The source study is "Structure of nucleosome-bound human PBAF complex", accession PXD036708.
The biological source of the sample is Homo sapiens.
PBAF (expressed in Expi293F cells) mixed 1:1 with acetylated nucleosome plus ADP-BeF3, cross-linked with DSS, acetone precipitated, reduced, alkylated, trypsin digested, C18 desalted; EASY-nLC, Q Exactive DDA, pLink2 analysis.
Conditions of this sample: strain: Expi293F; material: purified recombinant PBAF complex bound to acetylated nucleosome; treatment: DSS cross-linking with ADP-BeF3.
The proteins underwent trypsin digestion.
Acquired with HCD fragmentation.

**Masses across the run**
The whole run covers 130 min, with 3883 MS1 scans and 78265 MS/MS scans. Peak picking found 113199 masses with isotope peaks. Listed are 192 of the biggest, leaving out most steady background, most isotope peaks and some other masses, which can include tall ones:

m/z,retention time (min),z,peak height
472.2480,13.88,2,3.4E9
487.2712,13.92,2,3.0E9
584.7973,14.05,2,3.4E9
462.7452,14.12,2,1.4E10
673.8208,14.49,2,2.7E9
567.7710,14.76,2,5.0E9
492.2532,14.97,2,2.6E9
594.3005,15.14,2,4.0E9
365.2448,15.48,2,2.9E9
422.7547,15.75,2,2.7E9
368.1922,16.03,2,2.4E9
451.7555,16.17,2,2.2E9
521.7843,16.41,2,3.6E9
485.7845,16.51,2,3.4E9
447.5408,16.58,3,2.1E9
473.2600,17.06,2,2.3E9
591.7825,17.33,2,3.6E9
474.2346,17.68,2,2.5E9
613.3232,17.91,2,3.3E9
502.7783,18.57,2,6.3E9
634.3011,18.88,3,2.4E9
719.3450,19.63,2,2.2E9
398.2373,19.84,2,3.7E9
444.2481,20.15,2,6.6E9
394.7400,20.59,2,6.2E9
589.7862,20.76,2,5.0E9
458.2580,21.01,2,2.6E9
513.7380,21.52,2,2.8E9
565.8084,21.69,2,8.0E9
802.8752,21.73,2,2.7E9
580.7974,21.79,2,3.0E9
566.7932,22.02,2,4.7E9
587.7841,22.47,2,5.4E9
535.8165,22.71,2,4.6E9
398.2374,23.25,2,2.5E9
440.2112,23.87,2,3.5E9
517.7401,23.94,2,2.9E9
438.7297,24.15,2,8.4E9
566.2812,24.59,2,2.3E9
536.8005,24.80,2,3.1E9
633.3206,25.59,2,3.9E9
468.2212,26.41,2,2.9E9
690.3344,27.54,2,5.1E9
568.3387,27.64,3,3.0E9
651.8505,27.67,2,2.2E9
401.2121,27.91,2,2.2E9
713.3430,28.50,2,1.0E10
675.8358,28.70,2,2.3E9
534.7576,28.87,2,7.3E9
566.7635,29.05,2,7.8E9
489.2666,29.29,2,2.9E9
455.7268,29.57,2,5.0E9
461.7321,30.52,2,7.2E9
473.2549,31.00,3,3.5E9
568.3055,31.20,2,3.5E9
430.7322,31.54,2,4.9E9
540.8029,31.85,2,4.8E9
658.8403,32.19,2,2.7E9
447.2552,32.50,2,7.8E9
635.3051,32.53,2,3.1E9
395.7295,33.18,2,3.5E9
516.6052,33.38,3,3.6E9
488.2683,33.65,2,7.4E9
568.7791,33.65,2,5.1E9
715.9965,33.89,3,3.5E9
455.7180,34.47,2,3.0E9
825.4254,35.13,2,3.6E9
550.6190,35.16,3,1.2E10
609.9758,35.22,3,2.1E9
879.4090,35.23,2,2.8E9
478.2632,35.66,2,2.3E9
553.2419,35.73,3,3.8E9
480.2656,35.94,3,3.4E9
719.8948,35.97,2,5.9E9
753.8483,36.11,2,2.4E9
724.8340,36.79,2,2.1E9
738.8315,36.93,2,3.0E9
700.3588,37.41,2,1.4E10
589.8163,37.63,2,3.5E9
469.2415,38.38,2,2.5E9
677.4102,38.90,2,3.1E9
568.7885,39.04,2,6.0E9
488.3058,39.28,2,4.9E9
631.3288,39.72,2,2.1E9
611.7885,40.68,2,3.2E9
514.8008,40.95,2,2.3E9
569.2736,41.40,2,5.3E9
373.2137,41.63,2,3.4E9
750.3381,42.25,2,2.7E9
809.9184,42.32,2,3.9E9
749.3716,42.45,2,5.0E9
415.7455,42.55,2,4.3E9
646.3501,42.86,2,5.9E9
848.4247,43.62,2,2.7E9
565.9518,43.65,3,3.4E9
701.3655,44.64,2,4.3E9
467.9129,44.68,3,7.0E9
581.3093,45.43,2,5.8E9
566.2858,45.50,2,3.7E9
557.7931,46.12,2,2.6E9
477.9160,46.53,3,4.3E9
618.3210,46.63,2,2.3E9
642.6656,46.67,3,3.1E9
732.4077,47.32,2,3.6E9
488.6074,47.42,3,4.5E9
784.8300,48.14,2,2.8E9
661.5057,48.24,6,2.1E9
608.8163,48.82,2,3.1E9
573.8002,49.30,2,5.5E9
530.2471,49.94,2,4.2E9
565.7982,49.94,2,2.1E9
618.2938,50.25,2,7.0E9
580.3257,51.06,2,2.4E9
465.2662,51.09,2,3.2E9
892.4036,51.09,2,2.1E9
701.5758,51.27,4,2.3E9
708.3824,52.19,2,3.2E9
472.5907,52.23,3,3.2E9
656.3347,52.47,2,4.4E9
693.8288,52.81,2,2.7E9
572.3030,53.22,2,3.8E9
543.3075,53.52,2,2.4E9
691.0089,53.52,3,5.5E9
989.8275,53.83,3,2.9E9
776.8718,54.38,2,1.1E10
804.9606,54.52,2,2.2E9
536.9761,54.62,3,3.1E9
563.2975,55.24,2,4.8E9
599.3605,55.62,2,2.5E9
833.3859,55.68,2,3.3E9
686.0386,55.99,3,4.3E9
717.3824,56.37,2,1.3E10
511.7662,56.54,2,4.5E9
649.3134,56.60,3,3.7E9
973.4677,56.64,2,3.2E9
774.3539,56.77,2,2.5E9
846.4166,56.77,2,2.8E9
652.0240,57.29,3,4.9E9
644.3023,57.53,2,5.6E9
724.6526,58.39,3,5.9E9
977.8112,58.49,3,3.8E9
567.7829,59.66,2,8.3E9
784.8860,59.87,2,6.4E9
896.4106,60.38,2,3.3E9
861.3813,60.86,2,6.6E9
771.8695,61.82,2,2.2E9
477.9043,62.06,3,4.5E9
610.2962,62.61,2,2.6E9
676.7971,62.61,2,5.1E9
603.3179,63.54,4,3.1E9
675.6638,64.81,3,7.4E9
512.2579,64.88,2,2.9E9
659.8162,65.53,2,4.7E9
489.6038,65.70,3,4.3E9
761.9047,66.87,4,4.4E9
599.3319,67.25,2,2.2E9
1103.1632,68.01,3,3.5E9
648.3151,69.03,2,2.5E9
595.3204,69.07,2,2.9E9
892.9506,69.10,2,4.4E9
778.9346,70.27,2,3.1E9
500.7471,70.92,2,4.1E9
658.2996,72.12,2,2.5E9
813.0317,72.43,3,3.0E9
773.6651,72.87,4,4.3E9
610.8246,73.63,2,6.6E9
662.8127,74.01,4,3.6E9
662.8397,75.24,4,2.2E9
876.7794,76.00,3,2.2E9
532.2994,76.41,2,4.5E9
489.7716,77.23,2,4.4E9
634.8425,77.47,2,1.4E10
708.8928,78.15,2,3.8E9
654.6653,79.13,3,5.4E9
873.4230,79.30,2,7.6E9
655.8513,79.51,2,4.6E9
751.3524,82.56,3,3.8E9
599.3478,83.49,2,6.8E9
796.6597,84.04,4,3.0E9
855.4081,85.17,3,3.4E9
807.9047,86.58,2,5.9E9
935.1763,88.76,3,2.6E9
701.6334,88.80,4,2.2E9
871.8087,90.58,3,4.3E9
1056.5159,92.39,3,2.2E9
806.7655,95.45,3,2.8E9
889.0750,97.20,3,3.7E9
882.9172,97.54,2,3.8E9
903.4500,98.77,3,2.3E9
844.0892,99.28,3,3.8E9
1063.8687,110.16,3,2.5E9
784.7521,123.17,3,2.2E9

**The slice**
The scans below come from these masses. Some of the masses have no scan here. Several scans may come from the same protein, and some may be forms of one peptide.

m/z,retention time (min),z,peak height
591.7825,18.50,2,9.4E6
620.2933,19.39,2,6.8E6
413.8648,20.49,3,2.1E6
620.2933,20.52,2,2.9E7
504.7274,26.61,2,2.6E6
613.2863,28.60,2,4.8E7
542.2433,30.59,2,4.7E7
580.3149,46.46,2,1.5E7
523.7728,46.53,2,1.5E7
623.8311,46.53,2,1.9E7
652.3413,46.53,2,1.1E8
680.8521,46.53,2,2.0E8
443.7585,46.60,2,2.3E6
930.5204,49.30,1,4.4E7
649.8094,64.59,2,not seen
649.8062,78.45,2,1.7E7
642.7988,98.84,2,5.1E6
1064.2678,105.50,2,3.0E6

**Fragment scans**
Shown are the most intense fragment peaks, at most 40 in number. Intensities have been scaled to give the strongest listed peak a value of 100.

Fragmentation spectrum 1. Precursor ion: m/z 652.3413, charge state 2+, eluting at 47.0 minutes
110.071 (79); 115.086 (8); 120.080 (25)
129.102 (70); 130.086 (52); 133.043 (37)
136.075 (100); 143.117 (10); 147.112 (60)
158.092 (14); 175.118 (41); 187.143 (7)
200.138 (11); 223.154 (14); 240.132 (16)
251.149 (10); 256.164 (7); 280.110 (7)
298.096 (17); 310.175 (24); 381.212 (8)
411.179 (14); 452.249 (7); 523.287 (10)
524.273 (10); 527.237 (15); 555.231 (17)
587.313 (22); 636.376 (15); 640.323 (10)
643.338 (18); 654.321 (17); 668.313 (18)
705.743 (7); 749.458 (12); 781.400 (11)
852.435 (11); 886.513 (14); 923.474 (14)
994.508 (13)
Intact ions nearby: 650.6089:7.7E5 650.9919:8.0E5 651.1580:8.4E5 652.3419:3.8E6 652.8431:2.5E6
Best hit: GSLC(+57.02)HILAAAYK
Confidence: 99%
Peak assignments: {"147.112": "y1", "310.175": "y2", "381.212": "y3", "452.249": "y4", "523.287": "y5", "636.376": "y6", "749.458": "y7", "886.513": "y8", "555.231": "b5", "668.313": "b6", "781.400": "b7", "852.435": "b8", "923.474": "b9", "994.508": "b10", "129.102": "y1-H2O", "130.086": "y1-NH3", "240.132": "b3-H2O", "527.237": "a5", "640.323": "a6", "643.338": "p-H2O 2+", "223.154": "int HI-CO", "251.149": "int HI", "256.164": "int LAA", "298.096": "int C(+57.02)H", "411.179": "int LC(+57.02)H", "110.071": "immonium H", "133.043": "immonium C(cam)", "136.075": "immonium Y"}

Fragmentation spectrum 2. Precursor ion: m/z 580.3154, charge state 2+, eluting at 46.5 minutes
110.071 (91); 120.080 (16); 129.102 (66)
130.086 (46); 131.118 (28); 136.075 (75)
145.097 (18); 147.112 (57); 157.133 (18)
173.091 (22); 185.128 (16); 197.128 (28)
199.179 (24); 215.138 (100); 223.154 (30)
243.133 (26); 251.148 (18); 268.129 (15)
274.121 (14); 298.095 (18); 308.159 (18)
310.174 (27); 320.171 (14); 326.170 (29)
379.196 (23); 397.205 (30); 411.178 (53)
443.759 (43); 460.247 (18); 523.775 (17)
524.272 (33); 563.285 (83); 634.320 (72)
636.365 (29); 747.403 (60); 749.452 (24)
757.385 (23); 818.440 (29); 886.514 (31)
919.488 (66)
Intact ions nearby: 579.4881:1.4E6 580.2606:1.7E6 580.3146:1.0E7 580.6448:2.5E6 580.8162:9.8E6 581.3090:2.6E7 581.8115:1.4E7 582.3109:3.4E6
Against scan 1, this peptide measures about 144.05 Da lighter. The peaks in common include that scan's y1, y2, y6, y7 and y8. Moved by the same mass: that scan's b5 to 411.178 (b3 here).
Best hit: LC(+57.02)HILAAAYK
Confidence: 99%
Peak assignments: {"147.112": "y1", "310.174": "y2", "636.365": "y6", "749.452": "y7", "886.514": "y8", "443.759": "y8 2+", "523.775": "y9 2+", "274.121": "b2", "411.178": "b3", "129.102": "y1-H2O", "130.086": "y1-NH3", "110.071": "immonium H", "136.075": "immonium Y"}

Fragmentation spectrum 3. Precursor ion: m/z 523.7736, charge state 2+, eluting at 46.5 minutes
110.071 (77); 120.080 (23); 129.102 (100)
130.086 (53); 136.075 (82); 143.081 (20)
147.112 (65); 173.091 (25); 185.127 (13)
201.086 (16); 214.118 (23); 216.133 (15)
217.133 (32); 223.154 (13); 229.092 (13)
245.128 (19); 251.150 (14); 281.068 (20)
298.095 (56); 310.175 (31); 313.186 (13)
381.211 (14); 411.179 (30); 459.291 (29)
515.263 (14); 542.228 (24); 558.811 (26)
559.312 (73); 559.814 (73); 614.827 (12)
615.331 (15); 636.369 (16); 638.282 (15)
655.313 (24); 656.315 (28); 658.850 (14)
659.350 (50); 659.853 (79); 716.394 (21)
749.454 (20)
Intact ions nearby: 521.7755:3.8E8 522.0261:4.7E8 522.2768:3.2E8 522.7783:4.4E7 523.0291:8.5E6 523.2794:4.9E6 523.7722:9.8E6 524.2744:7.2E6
Compared with scan 2, the neutral mass is about 113.08 Da lighter. The peaks in common include scan 2's y1, y2, y6 and y7. Shifted by that mass: scan 2's b3 to 298.095 (b2 here).
Best hit: C(+57.02)HILAAAYK
Confidence: 99%
Peak assignments: {"147.112": "y1", "310.175": "y2", "381.211": "y3", "636.369": "y6", "749.454": "y7", "298.095": "b2", "411.179": "b3", "129.102": "y1-H2O", "130.086": "y1-NH3", "515.263": "p-NH3 2+", "214.118": "int AAA", "110.071": "immonium H", "136.075": "immonium Y"}

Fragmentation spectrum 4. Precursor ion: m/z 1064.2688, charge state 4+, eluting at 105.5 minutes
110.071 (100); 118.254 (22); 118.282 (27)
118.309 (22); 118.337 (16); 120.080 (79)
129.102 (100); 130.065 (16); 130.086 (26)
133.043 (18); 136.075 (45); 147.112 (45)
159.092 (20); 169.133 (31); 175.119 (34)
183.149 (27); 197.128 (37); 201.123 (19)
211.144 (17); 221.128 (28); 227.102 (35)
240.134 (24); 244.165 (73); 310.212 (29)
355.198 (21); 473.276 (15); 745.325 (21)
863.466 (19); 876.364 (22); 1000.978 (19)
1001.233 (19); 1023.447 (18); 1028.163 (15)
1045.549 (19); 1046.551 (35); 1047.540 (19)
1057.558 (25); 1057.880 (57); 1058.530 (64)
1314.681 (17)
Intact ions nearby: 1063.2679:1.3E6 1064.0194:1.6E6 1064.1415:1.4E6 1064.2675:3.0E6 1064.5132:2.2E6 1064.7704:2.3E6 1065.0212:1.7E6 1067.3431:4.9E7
Best hit: MDRNVEMFMTIEKSLVQNNC(+57.02)LSRPNIFLC(+57.02)PEIEPK as its M+1 isotope
Confidence: 55%
Peak assignments: {"147.112": "y1", "244.165": "y2", "1314.681": "y22 2+", "745.325": "b6", "876.364": "b7", "1023.447": "b8", "129.102": "y1-H2O", "130.086": "y1-NH3", "355.198": "y3-H2O", "120.080": "immonium F", "133.043": "immonium C(cam)"}

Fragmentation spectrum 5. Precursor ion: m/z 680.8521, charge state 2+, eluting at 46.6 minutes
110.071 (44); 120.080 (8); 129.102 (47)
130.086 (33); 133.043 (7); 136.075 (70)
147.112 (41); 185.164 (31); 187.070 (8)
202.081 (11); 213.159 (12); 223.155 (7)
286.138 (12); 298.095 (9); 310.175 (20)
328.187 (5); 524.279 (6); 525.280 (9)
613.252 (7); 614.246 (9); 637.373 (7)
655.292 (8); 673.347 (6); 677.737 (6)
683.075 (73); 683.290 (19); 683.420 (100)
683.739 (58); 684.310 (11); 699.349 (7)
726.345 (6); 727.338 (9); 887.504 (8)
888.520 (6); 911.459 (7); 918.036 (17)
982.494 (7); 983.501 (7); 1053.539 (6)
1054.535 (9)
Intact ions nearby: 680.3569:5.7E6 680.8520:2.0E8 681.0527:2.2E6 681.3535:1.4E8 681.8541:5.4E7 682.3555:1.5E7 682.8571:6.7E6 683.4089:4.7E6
Best hit: GGSLC(+57.02)HILAAAYK
Confidence: 25%
Peak assignments: {"147.112": "y1", "310.175": "y2", "202.081": "b3", "129.102": "y1-H2O", "130.086": "y1-NH3", "110.071": "immonium H", "133.043": "immonium C(cam)", "136.075": "immonium Y"}

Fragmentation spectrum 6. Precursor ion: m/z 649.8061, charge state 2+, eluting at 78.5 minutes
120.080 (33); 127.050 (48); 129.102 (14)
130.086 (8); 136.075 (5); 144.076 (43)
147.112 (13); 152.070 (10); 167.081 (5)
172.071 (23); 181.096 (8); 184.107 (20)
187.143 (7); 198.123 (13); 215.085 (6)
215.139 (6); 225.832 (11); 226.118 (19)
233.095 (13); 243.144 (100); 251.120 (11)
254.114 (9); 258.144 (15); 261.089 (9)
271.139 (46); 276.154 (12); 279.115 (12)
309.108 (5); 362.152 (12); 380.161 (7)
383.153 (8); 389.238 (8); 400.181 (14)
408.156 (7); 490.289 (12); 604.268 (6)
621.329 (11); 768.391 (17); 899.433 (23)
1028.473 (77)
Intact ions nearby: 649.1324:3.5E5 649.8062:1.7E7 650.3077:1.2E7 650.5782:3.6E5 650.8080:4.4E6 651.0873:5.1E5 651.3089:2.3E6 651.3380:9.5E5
Best hit: (+57.02)-NVEMFMTIEK
Confidence: 80%
Peak assignments: {"147.112": "y1", "276.154": "y2", "389.238": "y3", "490.289": "y4", "621.329": "y5", "768.391": "y6", "899.433": "y7", "1028.473": "y8", "172.071": "b1", "271.139": "b2", "400.181": "b3", "129.102": "y1-H2O", "130.086": "y1-NH3", "258.144": "y2-H2O", "254.114": "b2-NH3", "383.153": "b3-NH3", "144.076": "a1", "243.144": "a2", "187.143": "int TI-CO", "215.085": "int MT-H2O", "215.139": "int TI", "233.095": "int MT", "251.120": "int MF-CO", "261.089": "int EM", "279.115": "int MF", "362.152": "int FMT-H2O", "380.161": "int FMT", "408.156": "int EMF", "120.080": "immonium F"}

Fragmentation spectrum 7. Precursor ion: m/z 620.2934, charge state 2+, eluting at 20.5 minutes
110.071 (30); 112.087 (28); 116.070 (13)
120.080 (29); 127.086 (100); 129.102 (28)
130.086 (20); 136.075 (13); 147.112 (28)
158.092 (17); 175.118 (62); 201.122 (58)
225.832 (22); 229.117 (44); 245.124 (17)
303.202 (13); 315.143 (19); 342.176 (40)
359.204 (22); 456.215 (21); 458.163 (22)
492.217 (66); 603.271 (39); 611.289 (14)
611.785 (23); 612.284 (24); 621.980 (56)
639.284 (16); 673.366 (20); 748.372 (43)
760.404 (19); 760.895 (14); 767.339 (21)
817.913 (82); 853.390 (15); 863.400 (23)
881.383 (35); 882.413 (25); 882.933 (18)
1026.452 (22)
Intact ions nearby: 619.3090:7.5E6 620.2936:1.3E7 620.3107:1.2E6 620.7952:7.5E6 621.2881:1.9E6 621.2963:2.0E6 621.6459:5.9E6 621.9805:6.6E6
Best hit: (+57.02)-RYDFQNPSR
Confidence: 85%
Peak assignments: {"175.118": "y1", "359.204": "y3", "748.372": "y6", "863.400": "y7", "1026.452": "y8", "492.217": "b3", "639.284": "b4", "767.339": "b5", "881.383": "b6", "158.092": "y1-NH3", "245.124": "y2-NH3", "342.176": "y3-NH3", "456.215": "y4-NH3", "853.390": "a6", "611.289": "p-H2O 2+", "611.785": "p-NH3 2+", "112.087": "immonium R-NH3", "120.080": "immonium F", "136.075": "immonium Y", "612.284": "p-NH3 2+ 13C"}

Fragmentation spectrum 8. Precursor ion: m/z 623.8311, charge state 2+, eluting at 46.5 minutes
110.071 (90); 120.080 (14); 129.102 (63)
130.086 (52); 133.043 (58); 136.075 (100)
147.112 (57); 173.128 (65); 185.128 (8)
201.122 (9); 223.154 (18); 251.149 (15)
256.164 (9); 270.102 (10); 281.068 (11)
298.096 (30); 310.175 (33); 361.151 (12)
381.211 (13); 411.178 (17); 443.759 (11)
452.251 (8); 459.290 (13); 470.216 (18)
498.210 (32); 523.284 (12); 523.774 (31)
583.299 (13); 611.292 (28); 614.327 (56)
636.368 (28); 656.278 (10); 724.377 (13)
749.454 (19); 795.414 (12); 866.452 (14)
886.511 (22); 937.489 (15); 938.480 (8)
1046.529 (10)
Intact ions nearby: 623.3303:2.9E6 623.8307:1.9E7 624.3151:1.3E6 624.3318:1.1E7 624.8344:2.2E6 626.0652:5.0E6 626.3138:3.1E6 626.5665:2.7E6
Against scan 1, the neutral mass is about 57.02 Da lighter. The two peak together, so the shorter may have broken off the longer in the ion source. Shared peaks include that scan's y1, y2, y3, y4, y5, y6, y7 and y8. Shifted by that mass: scan 1's b5 to 498.210 (b4 here), b6 to 611.292 (b5 here), b7 to 724.377 (b6 here), b8 to 795.414 (b7 here), b9 to 866.452 (b8 here).
Best hit: SLC(+57.02)HILAAAYK
Confidence: 99%
Peak assignments: {"147.112": "y1", "310.175": "y2", "381.211": "y3", "452.251": "y4", "523.284": "y5", "636.368": "y6", "749.454": "y7", "886.511": "y8", "443.759": "y8 2+", "523.774": "y9 2+", "201.122": "b2", "361.151": "b3", "498.210": "b4", "611.292": "b5", "724.377": "b6", "795.414": "b7", "866.452": "b8", "937.489": "b9", "129.102": "y1-H2O", "130.086": "y1-NH3", "173.128": "a2", "470.216": "a4", "583.299": "a5", "185.128": "int LA", "223.154": "int HI-CO", "251.149": "int HI", "256.164": "int LAA", "270.102": "int C(+57.02)H-CO", "298.096": "int C(+57.02)H", "411.178": "int LC(+57.02)H", "110.071": "immonium H", "133.043": "immonium C(cam)", "136.075": "immonium Y"}

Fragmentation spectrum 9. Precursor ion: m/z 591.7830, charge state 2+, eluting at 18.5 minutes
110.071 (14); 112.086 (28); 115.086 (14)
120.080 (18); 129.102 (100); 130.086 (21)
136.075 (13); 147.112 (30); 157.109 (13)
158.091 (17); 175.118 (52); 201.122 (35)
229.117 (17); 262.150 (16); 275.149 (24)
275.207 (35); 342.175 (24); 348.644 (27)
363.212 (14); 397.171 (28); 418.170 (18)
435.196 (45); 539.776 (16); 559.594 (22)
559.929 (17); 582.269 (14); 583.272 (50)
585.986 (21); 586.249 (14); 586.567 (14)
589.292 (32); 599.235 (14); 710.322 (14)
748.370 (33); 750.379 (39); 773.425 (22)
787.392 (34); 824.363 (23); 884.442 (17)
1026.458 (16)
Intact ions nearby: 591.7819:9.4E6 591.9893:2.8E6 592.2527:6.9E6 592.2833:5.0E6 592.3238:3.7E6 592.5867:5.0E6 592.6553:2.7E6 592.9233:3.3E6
Relative to scan 7, the neutral mass is about 57.02 Da lighter. Shared peaks include scan 7's y1, y6 and y8. Shifted by that mass: that scan's b3 to 435.196, b4 to 582.269, b5 to 710.322, b6 to 824.363.
Best hit: RYDFQNPSR
Confidence: 99%
Peak assignments: {"175.118": "y1", "262.150": "y2", "748.370": "y6", "1026.458": "y8", "435.196": "b3", "582.269": "b4", "710.322": "b5", "824.363": "b6", "158.091": "y1-NH3", "342.175": "y3-NH3", "418.170": "b3-NH3", "583.272": "p-NH3 2+", "112.086": "immonium R-NH3", "120.080": "immonium F", "136.075": "immonium Y"}

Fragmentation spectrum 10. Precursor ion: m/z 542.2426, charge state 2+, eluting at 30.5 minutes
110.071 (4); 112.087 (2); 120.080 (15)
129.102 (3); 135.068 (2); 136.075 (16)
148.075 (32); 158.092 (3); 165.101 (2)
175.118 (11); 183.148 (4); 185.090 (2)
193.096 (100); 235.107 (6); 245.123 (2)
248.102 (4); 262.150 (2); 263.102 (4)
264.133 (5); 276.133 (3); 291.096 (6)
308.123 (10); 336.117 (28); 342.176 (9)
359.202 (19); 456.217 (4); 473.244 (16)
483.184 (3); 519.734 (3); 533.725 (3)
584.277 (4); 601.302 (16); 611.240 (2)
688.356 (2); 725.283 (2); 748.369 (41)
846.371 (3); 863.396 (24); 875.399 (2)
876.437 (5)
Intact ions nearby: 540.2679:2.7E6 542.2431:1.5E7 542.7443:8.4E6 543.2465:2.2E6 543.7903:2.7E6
Against scan 9, the neutral mass is about 99.08 Da lighter. Shared peaks include that scan's y1, y2 and y6. Moved by the same mass: scan 9's b3 to 336.117 (b2 here), b4 to 483.184 (b3 here), b5 to 611.240 (b4 here), b6 to 725.283 (b5 here).
Best hit: (+57.02)-YDFQNPSR
Confidence: 85%
Peak assignments: {"175.118": "y1", "262.150": "y2", "359.202": "y3", "473.244": "y4", "601.302": "y5", "748.369": "y6", "863.396": "y7", "336.117": "b2", "483.184": "b3", "611.240": "b4", "725.283": "b5", "158.092": "y1-NH3", "245.123": "y2-NH3", "342.176": "y3-NH3", "456.217": "y4-NH3", "584.277": "y5-NH3", "846.371": "y7-NH3", "193.096": "a1", "308.123": "a2", "533.725": "p-NH3 2+", "185.090": "int PS", "235.107": "int DF-CO", "263.102": "int DF", "276.133": "int FQ", "112.087": "immonium R-NH3", "120.080": "immonium F", "136.075": "immonium Y"}

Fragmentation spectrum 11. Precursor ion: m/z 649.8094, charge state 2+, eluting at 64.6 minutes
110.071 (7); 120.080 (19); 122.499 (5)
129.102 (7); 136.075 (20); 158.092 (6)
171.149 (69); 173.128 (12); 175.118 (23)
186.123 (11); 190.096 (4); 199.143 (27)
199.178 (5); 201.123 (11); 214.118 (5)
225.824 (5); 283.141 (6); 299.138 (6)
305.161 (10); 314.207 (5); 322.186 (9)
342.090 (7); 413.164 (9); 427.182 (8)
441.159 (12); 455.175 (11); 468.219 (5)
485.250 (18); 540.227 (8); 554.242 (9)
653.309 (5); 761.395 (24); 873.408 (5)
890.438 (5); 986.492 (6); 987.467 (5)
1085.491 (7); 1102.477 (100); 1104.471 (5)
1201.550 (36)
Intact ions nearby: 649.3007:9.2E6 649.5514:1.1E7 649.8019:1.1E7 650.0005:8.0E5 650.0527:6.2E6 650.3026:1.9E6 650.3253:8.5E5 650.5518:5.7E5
Best hit: RQEAIYEM(+15.99)SR
Confidence: 75%
Peak assignments: {"175.118": "y1", "485.250": "b4", "761.395": "b6", "890.438": "b7", "158.092": "y1-NH3", "468.219": "b4-NH3", "873.408": "b7-NH3", "554.242": "b9-NH3 2+", "136.075": "immonium Y"}

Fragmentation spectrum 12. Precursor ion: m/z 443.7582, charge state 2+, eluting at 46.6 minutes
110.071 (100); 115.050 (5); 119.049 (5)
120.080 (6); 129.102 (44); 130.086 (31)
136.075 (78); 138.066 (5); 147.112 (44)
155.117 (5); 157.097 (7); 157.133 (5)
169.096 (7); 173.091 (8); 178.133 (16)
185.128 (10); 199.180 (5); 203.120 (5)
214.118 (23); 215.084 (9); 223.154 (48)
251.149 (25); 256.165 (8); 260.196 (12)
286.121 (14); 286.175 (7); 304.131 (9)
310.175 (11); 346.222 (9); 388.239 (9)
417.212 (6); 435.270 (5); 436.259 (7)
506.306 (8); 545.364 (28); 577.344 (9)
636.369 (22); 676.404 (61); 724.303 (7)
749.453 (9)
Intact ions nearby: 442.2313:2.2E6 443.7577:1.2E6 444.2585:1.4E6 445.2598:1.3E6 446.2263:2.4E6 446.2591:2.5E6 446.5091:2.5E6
Relative to scan 3, the neutral mass is about 160.03 Da lighter. The peaks in common include scan 3's y1, y2, y6 and y7. Shifted by that mass: scan 3's b3 to 251.149 (b2 here).
Best hit: HILAAAYK
Confidence: 99%
Peak assignments: {"147.112": "y1", "310.175": "y2", "636.369": "y6", "749.453": "y7", "251.149": "b2", "435.270": "b4", "506.306": "b5", "577.344": "b6", "129.102": "y1-H2O", "130.086": "y1-NH3", "346.222": "b3-H2O", "223.154": "a2", "157.133": "int LA-CO", "185.128": "int LA", "214.118": "int AAA", "256.165": "int LAA", "110.071": "immonium H", "136.075": "immonium Y"}

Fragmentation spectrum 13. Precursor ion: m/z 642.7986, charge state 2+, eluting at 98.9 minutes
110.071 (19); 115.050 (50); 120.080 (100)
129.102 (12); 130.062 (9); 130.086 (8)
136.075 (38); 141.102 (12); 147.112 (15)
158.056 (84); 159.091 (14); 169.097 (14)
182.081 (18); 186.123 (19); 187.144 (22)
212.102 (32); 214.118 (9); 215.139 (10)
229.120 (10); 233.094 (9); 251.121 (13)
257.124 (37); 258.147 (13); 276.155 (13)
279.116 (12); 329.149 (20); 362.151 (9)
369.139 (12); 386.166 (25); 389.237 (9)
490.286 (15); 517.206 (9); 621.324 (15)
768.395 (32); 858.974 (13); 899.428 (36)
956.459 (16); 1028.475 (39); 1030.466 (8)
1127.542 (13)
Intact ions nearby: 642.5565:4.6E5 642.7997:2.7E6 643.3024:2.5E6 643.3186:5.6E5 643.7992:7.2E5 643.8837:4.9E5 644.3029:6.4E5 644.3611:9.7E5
Best hit: (+43.01)-NVEMFMTIEK
Confidence: 90%
Peak assignments: {"147.112": "y1", "276.155": "y2", "389.237": "y3", "490.286": "y4", "621.324": "y5", "768.395": "y6", "899.428": "y7", "1028.475": "y8", "1127.542": "y9", "158.056": "b1", "257.124": "b2", "386.166": "b3", "517.206": "b4", "129.102": "y1-H2O", "130.086": "y1-NH3", "258.147": "y2-H2O", "369.139": "b3-NH3", "130.062": "a1", "187.144": "int TI-CO", "215.139": "int TI", "229.120": "int VE", "233.094": "int MT", "251.121": "int MF-CO", "279.116": "int MF", "120.080": "immonium F"}

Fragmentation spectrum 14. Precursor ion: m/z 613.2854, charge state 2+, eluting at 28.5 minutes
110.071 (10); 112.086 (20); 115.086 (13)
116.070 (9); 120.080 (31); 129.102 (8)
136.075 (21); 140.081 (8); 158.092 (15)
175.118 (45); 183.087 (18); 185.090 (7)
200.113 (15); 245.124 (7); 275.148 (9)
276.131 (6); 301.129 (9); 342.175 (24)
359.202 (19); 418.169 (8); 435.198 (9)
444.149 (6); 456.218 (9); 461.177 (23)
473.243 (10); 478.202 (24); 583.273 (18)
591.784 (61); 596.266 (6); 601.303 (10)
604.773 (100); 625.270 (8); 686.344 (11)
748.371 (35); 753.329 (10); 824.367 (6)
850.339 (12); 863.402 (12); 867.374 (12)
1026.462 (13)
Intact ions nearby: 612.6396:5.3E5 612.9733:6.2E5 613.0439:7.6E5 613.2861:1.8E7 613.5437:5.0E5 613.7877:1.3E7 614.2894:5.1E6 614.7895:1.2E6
Relative to scan 7, this peptide measures about 14.02 Da lighter. Shared peaks include that scan's y1, y3, y6, y7 and y8. Moved by the same mass: scan 7's b3 to 478.202, b4 to 625.270, b5 to 753.329, b6 to 867.374.
Best hit: (+43.01)-RYDFQNPSR
Confidence: 90%
Peak assignments: {"175.118": "y1", "359.202": "y3", "473.243": "y4", "601.303": "y5", "748.371": "y6", "863.402": "y7", "1026.462": "y8", "200.113": "b1", "478.202": "b3", "625.270": "b4", "753.329": "b5", "867.374": "b6", "158.092": "y1-NH3", "245.124": "y2-NH3", "342.175": "y3-NH3", "456.218": "y4-NH3", "461.177": "b3-NH3", "850.339": "b6-NH3", "604.773": "p-NH3 2+", "185.090": "int PS", "276.131": "int FQ", "112.086": "immonium R-NH3", "120.080": "immonium F", "136.075": "immonium Y"}

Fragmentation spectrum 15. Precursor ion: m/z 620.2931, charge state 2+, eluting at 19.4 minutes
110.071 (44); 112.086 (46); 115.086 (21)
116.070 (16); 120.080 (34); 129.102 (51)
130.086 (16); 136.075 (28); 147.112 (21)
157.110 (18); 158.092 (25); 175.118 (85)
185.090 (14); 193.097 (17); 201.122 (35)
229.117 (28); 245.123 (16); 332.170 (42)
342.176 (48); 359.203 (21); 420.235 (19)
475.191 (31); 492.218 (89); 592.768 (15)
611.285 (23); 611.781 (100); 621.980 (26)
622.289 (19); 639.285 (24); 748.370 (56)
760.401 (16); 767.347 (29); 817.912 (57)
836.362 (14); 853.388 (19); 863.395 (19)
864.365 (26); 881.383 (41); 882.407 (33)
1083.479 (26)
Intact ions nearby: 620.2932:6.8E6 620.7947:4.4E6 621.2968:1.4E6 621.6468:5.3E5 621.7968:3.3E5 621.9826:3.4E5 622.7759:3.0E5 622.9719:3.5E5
Best hit: unassigned

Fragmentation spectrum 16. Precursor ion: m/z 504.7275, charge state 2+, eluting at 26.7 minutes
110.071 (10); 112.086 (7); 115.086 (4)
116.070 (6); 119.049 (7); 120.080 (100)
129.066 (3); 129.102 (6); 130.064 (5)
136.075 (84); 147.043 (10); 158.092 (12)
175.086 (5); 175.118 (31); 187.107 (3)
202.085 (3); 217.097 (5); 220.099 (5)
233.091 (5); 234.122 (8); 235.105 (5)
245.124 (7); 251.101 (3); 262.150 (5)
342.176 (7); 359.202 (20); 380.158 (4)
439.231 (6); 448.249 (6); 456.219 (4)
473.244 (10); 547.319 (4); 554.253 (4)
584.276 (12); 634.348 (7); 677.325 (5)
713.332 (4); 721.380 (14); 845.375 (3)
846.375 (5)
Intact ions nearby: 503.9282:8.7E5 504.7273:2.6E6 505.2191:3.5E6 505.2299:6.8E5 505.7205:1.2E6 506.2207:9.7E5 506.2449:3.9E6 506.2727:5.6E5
Compared with scan 10, this peptide measures about 75.03 Da lighter. The peaks in common include scan 10's y1, y2, y3 and y4.
Best hit: YD(-18.01)FQNPSR
Confidence: 80%
Peak assignments: {"175.118": "y1", "262.150": "y2", "359.202": "y3", "473.244": "y4", "158.092": "y1-NH3", "245.124": "y2-NH3", "342.176": "y3-NH3", "456.219": "y4-NH3", "584.276": "y5-NH3", "233.091": "a2", "380.158": "a3", "112.086": "immonium R-NH3", "120.080": "immonium F", "136.075": "immonium Y"}

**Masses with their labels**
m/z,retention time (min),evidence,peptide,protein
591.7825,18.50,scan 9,RYDFQNPSR,SMARCC2
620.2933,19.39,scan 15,unassigned,-
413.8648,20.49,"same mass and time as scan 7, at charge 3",(+57.02)-RYDFQNPSR,SMARCC2
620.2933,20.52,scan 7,(+57.02)-RYDFQNPSR,SMARCC2
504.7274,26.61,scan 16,YD(-18.01)FQNPSR (uncertain),"SMARCC2, if the peptide is right"
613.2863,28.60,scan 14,(+43.01)-RYDFQNPSR,SMARCC2
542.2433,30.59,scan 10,(+57.02)-YDFQNPSR,SMARCC2
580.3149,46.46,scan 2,LC(+57.02)HILAAAYK,SMARCC2
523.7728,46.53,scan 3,C(+57.02)HILAAAYK,SMARCC2
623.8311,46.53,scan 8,SLC(+57.02)HILAAAYK,SMARCC2
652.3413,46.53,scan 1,GSLC(+57.02)HILAAAYK,SMARCC2
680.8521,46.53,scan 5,GGSLC(+57.02)HILAAAYK (only a guess),"SMARCC2, if the peptide is right"
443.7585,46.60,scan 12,HILAAAYK,SMARCC2
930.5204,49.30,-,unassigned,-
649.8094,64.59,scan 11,RQEAIYEM(+15.99)SR (uncertain),-
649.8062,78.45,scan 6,(+57.02)-NVEMFMTIEK (uncertain),"SMARCC2, if the peptide is right"
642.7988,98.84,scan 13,(+43.01)-NVEMFMTIEK,SMARCC2
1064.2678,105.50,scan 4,MDRNVEMFMTIEKSLVQNNC(+57.02)LSRPNIFLC(+57.02)PEIEPK as its M+1 isotope (uncertain),"SMARCC2, if the peptide is right"

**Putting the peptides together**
- Scans 1, 2, 3, 7, 8, 9, 10, 12, 13 and 14: 8 peptides of SWI/SNF complex subunit SMARCC2 (SMARCC2, Q8TAQ2). These scans cover residues 88-99, 108-116 and 120-129 of its 1214 residues. Scans 4, 5, 6 and 16 may belong here too.